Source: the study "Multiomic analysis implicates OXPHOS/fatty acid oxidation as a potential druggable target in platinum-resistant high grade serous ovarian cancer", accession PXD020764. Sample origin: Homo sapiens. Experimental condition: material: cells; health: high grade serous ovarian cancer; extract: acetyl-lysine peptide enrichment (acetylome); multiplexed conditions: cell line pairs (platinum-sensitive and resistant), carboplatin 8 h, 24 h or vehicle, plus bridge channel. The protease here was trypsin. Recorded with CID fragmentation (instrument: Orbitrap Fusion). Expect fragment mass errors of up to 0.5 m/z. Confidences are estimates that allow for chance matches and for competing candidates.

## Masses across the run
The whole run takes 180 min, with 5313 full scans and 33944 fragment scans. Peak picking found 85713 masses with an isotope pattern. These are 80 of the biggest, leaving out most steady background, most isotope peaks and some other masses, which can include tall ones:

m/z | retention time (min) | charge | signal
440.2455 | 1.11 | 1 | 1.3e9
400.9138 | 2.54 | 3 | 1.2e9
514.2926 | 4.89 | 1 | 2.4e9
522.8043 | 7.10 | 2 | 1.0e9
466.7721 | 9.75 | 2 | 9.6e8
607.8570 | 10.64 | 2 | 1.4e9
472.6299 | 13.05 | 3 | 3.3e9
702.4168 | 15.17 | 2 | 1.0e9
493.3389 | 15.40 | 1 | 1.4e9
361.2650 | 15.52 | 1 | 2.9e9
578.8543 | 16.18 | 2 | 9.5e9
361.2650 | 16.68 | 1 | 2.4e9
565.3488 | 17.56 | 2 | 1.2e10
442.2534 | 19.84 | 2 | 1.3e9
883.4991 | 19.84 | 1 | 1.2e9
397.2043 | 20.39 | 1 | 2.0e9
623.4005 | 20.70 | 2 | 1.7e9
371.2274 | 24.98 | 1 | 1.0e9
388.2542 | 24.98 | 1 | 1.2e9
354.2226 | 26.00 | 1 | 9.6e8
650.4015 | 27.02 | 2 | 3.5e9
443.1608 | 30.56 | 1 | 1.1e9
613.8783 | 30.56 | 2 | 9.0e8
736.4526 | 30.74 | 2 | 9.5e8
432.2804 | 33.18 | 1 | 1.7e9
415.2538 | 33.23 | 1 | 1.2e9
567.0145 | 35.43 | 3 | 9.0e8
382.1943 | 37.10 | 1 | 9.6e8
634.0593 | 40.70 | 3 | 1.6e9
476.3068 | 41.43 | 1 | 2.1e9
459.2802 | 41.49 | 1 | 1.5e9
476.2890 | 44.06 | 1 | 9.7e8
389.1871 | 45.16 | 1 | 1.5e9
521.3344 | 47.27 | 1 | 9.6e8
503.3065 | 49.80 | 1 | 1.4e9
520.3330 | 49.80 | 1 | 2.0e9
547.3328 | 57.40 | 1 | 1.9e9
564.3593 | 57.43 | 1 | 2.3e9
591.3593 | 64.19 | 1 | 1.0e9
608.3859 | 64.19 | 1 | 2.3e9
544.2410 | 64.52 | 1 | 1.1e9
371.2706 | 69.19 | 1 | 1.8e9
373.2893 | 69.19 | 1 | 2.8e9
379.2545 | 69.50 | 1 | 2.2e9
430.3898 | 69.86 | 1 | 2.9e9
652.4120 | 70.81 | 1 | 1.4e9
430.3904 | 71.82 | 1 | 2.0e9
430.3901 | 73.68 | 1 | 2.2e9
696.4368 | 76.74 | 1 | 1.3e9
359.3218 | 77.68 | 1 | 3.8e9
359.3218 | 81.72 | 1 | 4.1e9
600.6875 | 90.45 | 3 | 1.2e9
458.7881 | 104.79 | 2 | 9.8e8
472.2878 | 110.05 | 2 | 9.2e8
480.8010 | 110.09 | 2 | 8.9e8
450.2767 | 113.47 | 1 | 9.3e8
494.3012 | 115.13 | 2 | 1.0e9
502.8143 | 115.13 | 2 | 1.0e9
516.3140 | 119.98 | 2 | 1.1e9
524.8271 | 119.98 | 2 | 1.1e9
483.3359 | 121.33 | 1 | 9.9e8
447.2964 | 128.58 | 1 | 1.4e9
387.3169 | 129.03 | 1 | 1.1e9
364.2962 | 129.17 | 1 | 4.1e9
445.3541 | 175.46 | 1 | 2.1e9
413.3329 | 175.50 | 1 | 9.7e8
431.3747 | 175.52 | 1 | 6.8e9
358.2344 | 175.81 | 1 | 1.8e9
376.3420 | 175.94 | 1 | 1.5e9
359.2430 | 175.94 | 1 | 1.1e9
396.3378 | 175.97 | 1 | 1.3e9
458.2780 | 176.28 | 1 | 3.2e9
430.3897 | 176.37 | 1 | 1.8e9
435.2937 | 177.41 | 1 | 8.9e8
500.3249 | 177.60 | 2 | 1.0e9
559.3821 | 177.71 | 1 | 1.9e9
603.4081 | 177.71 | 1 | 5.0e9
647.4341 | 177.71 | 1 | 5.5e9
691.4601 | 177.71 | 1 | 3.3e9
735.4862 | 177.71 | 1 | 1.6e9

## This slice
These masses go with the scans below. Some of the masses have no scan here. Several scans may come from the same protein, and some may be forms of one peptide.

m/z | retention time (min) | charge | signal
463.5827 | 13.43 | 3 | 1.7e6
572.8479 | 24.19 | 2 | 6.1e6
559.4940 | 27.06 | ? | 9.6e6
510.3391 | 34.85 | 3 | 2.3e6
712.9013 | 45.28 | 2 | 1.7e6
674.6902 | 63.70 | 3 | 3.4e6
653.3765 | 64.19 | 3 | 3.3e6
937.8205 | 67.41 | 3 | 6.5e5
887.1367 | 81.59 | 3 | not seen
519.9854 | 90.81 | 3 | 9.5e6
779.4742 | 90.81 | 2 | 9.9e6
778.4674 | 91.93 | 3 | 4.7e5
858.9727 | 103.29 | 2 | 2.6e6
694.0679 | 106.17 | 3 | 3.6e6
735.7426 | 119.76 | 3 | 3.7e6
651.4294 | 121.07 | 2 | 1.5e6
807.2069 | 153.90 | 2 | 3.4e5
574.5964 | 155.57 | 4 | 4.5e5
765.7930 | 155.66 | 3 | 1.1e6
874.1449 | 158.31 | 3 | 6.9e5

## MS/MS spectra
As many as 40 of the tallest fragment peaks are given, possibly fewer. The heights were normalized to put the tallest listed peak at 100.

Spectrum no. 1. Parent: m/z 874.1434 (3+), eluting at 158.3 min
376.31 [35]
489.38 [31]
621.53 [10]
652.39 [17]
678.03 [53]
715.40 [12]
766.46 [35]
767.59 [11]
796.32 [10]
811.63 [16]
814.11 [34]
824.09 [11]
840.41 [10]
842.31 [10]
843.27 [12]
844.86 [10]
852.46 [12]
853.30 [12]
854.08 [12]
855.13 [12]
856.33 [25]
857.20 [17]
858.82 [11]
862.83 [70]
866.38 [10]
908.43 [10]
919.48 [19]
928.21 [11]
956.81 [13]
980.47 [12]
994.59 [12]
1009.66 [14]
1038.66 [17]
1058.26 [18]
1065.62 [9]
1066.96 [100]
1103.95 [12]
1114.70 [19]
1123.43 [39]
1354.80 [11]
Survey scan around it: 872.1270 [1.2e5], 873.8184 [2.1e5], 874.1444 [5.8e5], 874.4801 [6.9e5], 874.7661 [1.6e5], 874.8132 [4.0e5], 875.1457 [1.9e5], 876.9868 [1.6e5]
Peak labels:
376.31  y1
489.38  y2
652.39  y3
766.46  y4
994.59  y6
866.38  b5
621.53  b8++
1354.80  b9
678.03  b9++
814.11  b12++
928.21  b14++
1066.96  b16++
1123.43  b17++
767.59  y4 M+1
Plausible peptides:
1. (tmt)-LFTFQFNNLGNTDINYIK(tmt) [0.90]

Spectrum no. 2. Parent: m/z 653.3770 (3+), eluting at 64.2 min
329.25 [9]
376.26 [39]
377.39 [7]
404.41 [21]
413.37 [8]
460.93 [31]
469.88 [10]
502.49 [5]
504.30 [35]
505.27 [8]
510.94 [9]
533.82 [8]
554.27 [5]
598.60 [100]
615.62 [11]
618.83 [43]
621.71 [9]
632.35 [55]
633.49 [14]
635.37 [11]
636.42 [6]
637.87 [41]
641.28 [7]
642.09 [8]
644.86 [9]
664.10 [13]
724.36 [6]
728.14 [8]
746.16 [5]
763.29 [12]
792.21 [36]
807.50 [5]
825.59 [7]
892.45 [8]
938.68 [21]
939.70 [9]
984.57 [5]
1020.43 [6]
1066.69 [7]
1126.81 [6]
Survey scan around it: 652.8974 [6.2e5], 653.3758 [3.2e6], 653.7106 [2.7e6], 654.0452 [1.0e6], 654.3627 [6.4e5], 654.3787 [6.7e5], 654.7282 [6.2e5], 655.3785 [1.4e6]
Peak labels:
376.26  y1
504.30  y2
632.35  y3
763.29  y4
892.45  y5
1020.43  y6
510.94  y6++
329.25  b1
554.27  b3
724.36  b4
825.59  b5
413.37  b5++
938.68  b6
469.88  b6++
1066.69  b7
533.82  b7++
598.60  b8++
664.10  b9++
728.14  b10++
792.21  b11++
807.50  b5-H2O
404.41  b5-H2O++
460.93  b6-H2O++
377.39  y1 M+1
505.27  y2 M+1
633.49  y3 M+1
939.70  b6 M+1
Plausible peptides:
1. (tmt)-VPQK(ac)TIQEMQQK(tmt) [0.99]

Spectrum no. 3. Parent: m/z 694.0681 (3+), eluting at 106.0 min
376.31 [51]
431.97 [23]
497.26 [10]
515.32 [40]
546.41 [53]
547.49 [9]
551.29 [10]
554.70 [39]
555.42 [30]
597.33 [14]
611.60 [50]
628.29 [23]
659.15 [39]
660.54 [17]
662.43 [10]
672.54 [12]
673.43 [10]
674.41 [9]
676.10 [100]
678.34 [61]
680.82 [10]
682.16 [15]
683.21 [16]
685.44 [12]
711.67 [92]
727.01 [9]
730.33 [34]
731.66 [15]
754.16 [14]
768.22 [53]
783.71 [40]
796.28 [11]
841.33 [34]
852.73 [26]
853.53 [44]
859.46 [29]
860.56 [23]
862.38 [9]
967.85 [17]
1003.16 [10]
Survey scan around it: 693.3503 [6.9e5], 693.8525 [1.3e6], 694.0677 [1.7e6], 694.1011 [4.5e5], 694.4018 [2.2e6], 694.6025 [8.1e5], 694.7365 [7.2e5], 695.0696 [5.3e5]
Peak labels:
376.31  y1
546.41  y2
659.15  y3
730.33  y4
859.46  y5
678.34  y9++
727.01  y10++
783.71  y11++
841.33  y12++
515.32  b3
628.29  b4
862.38  b6
431.97  b6++
554.70  b8++
611.60  b9++
676.10  b10++
711.67  b11++
768.22  b12++
497.26  b7++ or b3-H2O
547.49  y2 M+1
Plausible peptides:
1. (tmt)-AVDIPHMDIEALK(ac)K(tmt) [0.99]

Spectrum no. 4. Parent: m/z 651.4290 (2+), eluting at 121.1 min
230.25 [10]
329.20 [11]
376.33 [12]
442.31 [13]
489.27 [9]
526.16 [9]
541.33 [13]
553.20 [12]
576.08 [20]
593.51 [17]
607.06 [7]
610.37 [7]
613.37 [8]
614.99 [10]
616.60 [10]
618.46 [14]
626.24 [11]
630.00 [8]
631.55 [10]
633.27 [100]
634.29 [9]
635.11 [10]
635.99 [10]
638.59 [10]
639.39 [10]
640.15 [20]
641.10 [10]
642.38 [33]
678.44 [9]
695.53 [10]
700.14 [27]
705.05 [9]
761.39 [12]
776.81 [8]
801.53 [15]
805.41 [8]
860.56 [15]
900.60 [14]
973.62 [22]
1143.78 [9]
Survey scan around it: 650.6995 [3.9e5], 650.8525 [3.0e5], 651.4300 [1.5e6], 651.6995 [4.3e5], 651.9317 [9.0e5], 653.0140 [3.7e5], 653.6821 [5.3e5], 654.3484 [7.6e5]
Peak labels:
761.39  y6
860.56  y7
973.62  y8
329.20  b1
442.31  b2
541.33  b3
801.53  b5
900.60  b6
642.38  precursor-H2O++
Plausible peptides:
1. (tmt)-VLVLFVVQR [0.99]

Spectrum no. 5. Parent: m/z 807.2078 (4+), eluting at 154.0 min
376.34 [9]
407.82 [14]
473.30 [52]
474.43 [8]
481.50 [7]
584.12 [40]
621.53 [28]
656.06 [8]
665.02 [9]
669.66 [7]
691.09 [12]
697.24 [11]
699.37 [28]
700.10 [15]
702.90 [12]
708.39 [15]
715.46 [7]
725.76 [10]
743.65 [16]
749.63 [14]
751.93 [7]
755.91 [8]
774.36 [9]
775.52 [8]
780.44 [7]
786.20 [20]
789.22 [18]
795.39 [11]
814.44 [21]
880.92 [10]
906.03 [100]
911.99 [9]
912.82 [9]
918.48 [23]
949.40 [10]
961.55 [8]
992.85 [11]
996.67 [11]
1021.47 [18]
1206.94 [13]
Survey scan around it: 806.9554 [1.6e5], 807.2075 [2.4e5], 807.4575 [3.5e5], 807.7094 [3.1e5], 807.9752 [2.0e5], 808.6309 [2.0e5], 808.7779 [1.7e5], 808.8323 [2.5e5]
Peak labels:
376.34  y1
473.30  y2
814.44  y5
407.82  y5++
961.55  y6
481.50  y6++
949.40  y15++
992.85  y16++
1021.47  y17++
715.46  b5
699.37  y4-H2O or b13-H2O++
474.43  y2 M+1
Plausible peptides:
1. (tmt)-AVSLDSPVSVGSSPPVK(ac)NISAFPMLPK(tmt) via the M+1 peak [0.75]
2. (tmt)-AVSLDSPVSVGSSPPVK(ac)N(deam)ISAFPMLPK(tmt) [0.15]

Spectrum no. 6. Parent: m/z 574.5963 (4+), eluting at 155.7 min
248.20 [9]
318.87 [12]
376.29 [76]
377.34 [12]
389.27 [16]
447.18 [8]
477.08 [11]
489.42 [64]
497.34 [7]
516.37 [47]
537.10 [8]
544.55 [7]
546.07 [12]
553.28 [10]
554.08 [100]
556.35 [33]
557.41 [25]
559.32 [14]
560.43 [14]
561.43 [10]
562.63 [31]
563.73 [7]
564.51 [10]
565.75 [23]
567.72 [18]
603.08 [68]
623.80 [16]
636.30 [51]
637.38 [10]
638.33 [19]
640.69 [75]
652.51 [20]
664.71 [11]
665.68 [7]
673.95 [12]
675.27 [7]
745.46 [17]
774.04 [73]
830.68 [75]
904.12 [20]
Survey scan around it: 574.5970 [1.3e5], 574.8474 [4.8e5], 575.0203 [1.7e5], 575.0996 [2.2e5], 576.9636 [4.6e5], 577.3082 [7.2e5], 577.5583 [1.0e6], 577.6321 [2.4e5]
Peak labels:
376.29  y1
489.42  y2
636.30  y3
318.87  y3++
389.27  b5++
623.80  b10++
652.51  b11++
745.46  b12++
774.04  b13++
830.68  b14++
904.12  b15++
377.34  y1 M+1
637.38  y3 M+1
Plausible peptides:
1. (tmt)-HLLLAPSDVAGWGIFIK(tmt) [0.99]

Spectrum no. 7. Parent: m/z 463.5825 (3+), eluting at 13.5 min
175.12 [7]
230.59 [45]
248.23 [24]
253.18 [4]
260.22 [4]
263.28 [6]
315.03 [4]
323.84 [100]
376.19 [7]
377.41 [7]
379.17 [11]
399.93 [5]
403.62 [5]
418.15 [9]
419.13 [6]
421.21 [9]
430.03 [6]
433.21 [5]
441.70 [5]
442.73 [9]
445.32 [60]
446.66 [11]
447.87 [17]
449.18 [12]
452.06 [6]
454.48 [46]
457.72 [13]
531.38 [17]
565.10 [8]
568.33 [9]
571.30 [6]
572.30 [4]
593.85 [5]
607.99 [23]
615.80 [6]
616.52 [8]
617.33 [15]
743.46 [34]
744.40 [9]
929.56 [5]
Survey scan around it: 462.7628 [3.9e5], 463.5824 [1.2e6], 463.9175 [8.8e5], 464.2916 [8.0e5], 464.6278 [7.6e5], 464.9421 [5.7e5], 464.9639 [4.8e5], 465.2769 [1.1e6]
Peak labels:
175.12  y1
230.59  y3++
323.84  y5++
430.03  y7++
418.15  b2
531.38  b3
743.46  b5
929.56  b7
607.99  b9++
457.72  precursor-H2O+++
744.40  b5 M+1
Plausible peptides:
1. (tmt)-STLPDADRER [0.65]

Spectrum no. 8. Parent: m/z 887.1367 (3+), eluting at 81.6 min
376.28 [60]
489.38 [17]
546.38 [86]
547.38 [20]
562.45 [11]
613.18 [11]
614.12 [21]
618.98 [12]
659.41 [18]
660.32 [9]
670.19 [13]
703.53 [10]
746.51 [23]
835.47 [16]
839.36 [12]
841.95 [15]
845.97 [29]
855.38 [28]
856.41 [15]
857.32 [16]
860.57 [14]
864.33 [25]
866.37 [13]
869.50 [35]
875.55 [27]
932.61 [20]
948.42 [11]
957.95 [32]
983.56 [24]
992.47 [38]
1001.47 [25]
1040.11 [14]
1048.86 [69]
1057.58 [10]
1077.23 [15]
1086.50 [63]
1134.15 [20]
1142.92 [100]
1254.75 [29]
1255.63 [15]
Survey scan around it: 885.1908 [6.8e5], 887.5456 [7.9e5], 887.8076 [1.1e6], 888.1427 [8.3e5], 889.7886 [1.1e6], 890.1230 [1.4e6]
Peak labels:
376.28  y1
489.38  y2
546.38  y3
659.41  y4
746.51  y5
875.55  y6
932.61  y7
703.53  y11++
839.36  y14++
855.38  b6
983.56  b8
1254.75  b11
864.33  b15++
957.95  b17++
1001.47  b18++
1057.58  b19++
1086.50  b20++
1142.92  b21++
618.98  b11-H2O++
948.42  b17-H2O++
1077.23  y19++ or b20-H2O++
547.38  y3 M+1
660.32  y4 M+1
856.41  b6 M+1
1255.63  b11 M+1
Plausible peptides:
1. (tmt)-GYGYGQGAGTLSTDK(ac)GESLGIK(tmt) [0.99]

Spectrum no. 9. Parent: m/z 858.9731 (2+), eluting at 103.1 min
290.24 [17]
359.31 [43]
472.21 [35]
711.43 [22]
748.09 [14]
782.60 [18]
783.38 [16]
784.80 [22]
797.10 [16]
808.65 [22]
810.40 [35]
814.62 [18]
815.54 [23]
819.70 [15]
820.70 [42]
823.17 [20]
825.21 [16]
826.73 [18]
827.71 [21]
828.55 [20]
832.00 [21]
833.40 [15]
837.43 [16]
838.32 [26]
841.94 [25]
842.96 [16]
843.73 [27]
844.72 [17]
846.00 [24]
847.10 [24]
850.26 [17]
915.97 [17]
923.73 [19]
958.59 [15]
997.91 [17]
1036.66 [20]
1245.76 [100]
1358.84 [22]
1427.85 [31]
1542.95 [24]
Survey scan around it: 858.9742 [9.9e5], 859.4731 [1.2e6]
Peak labels:
290.24  y2
1245.76  y10
1358.84  y11
359.31  b1
472.21  b2
810.40  b5
923.73  b6
1036.66  b7
1427.85  b10
1542.95  b11
782.60  a5
850.26  precursor-H2O++
Plausible peptides:
1. (tmt)-EIPAK(ac)IIFEDDR [0.99]

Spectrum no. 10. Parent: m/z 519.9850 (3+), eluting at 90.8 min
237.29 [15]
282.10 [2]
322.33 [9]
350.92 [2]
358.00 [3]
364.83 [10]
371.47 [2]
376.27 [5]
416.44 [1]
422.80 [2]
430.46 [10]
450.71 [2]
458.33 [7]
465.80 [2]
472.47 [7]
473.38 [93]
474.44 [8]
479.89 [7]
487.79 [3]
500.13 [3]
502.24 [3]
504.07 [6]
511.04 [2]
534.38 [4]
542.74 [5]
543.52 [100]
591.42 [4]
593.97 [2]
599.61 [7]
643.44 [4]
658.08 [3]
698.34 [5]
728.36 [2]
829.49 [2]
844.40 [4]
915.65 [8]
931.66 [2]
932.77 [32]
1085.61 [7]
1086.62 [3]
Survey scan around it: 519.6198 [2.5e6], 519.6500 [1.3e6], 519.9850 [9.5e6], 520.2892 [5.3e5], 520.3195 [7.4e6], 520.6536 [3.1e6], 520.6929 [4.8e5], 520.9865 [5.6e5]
Peak labels:
376.27  y1
473.38  y2
237.29  y2++
643.44  y3
322.33  y3++
358.00  y4++
430.46  b2
844.40  b5
915.65  b6
458.33  b6++
1085.61  b7
534.38  b7-H2O++
543.52  b7++ or b3
474.44  y2 M+1
1086.62  b7 M+1
Plausible peptides:
1. (tmt)-VTLDWAK(ac)PK(tmt) [0.99]

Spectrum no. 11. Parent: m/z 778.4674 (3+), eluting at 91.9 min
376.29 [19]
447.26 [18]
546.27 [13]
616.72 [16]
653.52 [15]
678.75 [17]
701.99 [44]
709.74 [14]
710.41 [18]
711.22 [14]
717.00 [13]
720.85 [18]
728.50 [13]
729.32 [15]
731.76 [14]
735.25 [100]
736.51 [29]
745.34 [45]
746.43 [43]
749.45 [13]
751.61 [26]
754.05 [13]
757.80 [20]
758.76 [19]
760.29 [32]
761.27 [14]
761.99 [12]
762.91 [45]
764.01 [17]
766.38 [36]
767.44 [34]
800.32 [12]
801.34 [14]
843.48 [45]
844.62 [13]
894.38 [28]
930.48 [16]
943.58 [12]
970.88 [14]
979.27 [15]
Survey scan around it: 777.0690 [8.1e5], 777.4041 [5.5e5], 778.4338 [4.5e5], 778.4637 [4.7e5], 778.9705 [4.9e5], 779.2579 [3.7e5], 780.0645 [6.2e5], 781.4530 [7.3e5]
Peak labels:
376.29  y1
447.26  y2
546.27  y3
746.43  y5
843.48  y6
930.48  y7
701.99  b10++
745.34  b11++
943.58  b15++
979.27  b16++
736.51  b11-H2O++
729.32  y12++ or y5-NH3
844.62  y6 M+1
Plausible peptides:
1. (tmt)-ILHK(ac)LLQNGNSPAEVAK(tmt) via the M+1 peak [0.99]

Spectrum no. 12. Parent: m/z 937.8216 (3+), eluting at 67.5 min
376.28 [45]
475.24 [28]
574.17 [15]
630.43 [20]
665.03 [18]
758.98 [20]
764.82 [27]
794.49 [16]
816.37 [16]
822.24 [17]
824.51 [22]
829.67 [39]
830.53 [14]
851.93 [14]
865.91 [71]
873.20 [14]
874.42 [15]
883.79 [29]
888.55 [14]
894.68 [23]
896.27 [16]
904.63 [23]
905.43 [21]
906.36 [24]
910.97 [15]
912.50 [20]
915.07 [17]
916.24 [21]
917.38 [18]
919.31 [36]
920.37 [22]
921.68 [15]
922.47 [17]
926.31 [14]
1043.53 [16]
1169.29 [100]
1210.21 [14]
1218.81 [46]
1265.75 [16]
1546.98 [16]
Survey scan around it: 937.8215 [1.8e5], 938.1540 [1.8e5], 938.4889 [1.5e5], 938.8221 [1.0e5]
Peak labels:
376.28  y1
475.24  y2
574.17  y3
1265.75  y10
816.37  b6
873.20  b7
1043.53  b8
630.43  b10++
1546.98  b13
824.51  b14++
1169.29  b21++
1218.81  b22++
665.03  b11-H2O++
764.82  b13-H2O++
Plausible peptides:
1. (tmt)-ITAEATGK(ac)DTSSITSC(cam)GDGNVVK(tmt) [0.90]

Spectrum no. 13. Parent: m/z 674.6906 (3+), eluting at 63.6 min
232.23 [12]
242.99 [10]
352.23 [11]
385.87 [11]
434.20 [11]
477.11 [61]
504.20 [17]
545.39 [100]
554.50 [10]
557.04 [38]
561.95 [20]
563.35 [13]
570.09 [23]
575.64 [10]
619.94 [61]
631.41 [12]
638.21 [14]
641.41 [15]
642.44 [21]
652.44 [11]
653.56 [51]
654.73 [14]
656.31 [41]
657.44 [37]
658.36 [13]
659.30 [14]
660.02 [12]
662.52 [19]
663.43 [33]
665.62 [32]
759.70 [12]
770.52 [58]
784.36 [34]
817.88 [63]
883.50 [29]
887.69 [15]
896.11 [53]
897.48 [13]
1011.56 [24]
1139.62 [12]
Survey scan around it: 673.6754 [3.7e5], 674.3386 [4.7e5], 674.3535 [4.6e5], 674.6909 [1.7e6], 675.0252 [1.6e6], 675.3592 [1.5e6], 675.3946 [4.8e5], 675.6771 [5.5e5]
Peak labels:
232.23  y2
784.36  y7
897.48  y8
1139.62  y10
770.52  b5
385.87  b5++
883.50  b6
563.35  b8++
619.94  b9++
896.11  b14++
554.50  b8-H2O++
1011.56  y9 or b7
Plausible peptides:
1. (tmt)-AADK(ac)LIQNLDANHDGR [0.99]

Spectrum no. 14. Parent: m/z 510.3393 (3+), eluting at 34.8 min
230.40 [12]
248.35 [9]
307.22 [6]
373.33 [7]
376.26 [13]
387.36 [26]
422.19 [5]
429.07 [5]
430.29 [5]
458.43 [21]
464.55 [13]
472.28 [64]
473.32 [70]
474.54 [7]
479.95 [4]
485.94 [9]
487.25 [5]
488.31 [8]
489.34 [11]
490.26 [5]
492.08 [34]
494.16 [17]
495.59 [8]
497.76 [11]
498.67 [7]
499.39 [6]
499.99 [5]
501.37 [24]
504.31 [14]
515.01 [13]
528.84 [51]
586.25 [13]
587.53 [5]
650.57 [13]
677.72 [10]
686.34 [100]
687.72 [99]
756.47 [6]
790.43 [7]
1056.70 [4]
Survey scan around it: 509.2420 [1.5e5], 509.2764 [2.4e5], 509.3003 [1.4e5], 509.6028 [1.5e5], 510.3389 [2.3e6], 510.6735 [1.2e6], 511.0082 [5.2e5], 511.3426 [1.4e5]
Peak labels:
376.26  y1
473.32  y2
586.25  y3
587.53  b1
387.36  b3++
1056.70  b5
528.84  b5++
472.28  b4++ or y6++
504.31  precursor-H2O+++
Plausible peptides:
1. (tmt)-K(tmt)GEK(ac)LPK(tmt) [0.98]

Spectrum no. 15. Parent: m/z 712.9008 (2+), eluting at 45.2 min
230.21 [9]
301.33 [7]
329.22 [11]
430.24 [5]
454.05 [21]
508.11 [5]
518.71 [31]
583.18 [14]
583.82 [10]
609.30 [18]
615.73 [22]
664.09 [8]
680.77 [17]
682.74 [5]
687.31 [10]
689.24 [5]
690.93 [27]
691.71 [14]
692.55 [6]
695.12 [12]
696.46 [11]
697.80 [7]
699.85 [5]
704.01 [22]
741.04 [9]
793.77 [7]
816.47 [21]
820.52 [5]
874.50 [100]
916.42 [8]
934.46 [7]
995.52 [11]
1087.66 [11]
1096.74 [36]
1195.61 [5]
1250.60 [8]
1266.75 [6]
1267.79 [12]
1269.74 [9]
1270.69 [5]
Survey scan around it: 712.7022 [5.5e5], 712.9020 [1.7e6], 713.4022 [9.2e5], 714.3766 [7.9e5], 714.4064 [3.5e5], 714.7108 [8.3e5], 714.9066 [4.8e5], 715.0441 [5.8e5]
Peak labels:
609.30  y4
995.52  y8
1096.74  y9
329.22  b1
430.24  b2
687.31  b5
816.47  b6
1087.66  b8
1250.60  b9
301.33  a1
704.01  precursor-H2O++
Plausible peptides:
1. (tmt)-VTGSLETK(ac)YR [0.99]

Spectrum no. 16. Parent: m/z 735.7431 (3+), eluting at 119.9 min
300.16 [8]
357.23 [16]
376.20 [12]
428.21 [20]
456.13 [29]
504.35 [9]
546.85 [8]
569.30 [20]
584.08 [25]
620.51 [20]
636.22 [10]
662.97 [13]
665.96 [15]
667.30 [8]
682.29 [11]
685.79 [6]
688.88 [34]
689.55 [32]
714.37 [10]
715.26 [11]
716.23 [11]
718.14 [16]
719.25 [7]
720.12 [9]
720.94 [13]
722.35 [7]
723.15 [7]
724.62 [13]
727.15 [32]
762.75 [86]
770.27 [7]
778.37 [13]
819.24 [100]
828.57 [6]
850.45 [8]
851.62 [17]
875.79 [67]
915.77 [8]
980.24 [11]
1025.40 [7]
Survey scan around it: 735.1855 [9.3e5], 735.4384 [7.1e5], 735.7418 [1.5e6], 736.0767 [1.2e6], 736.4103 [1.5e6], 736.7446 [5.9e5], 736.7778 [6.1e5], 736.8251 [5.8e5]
Peak labels: no assignments
Plausible peptides: not identified

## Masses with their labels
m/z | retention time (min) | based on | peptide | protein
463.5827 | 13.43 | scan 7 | (tmt)-STLPDADRER (uncertain) | ACTN4, if the peptide is right
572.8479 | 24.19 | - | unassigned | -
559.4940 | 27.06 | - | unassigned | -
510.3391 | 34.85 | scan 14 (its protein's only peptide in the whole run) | (tmt)-K(tmt)GEK(ac)LPK(tmt) | HMGN4 (rests on one peptide)
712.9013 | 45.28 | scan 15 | (tmt)-VTGSLETK(ac)YR | VDAC1
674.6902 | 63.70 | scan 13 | (tmt)-AADK(ac)LIQNLDANHDGR | S100A16
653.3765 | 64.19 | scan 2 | (tmt)-VPQK(ac)TIQEMQQK(tmt) | ACTN4
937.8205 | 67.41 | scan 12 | (tmt)-ITAEATGK(ac)DTSSITSC(cam)GDGNVVK(tmt) | NCOA3
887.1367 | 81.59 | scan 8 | (tmt)-GYGYGQGAGTLSTDK(ac)GESLGIK(tmt) | CSRP1
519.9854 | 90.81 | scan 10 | (tmt)-VTLDWAK(ac)PK(tmt) | NCL
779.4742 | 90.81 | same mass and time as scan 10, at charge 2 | (tmt)-VTLDWAK(ac)PK(tmt) | NCL
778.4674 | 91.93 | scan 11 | (tmt)-ILHK(ac)LLQNGNSPAEVAK(tmt) via the M+1 peak | NCOA3
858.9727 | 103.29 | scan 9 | (tmt)-EIPAK(ac)IIFEDDR | HINT1
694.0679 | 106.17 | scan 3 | (tmt)-AVDIPHMDIEALK(ac)K(tmt) | RPL10A
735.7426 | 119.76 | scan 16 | unassigned | -
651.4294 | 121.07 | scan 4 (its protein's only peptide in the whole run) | (tmt)-VLVLFVVQR | RC3H1 (or a close relative) (rests on one peptide)
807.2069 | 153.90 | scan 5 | (tmt)-AVSLDSPVSVGSSPPVK(ac)NISAFPMLPK(tmt) via the M+1 peak (uncertain) | NCOA3
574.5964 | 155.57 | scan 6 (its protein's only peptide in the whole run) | (tmt)-HLLLAPSDVAGWGIFIK(tmt) | EZH2 (rests on one peptide)
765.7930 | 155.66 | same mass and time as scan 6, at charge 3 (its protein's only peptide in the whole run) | (tmt)-HLLLAPSDVAGWGIFIK(tmt) | EZH2 (rests on one peptide)
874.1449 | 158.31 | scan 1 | (tmt)-LFTFQFNNLGNTDINYIK(tmt) | USP15

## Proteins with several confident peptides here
- Scans 5, 11 and 12: 3 peptides of Nuclear receptor coactivator 3 (NCOA3, Q9Y6Q9). These scans cover residues 684-723 and 855-881 of its 1424 residues.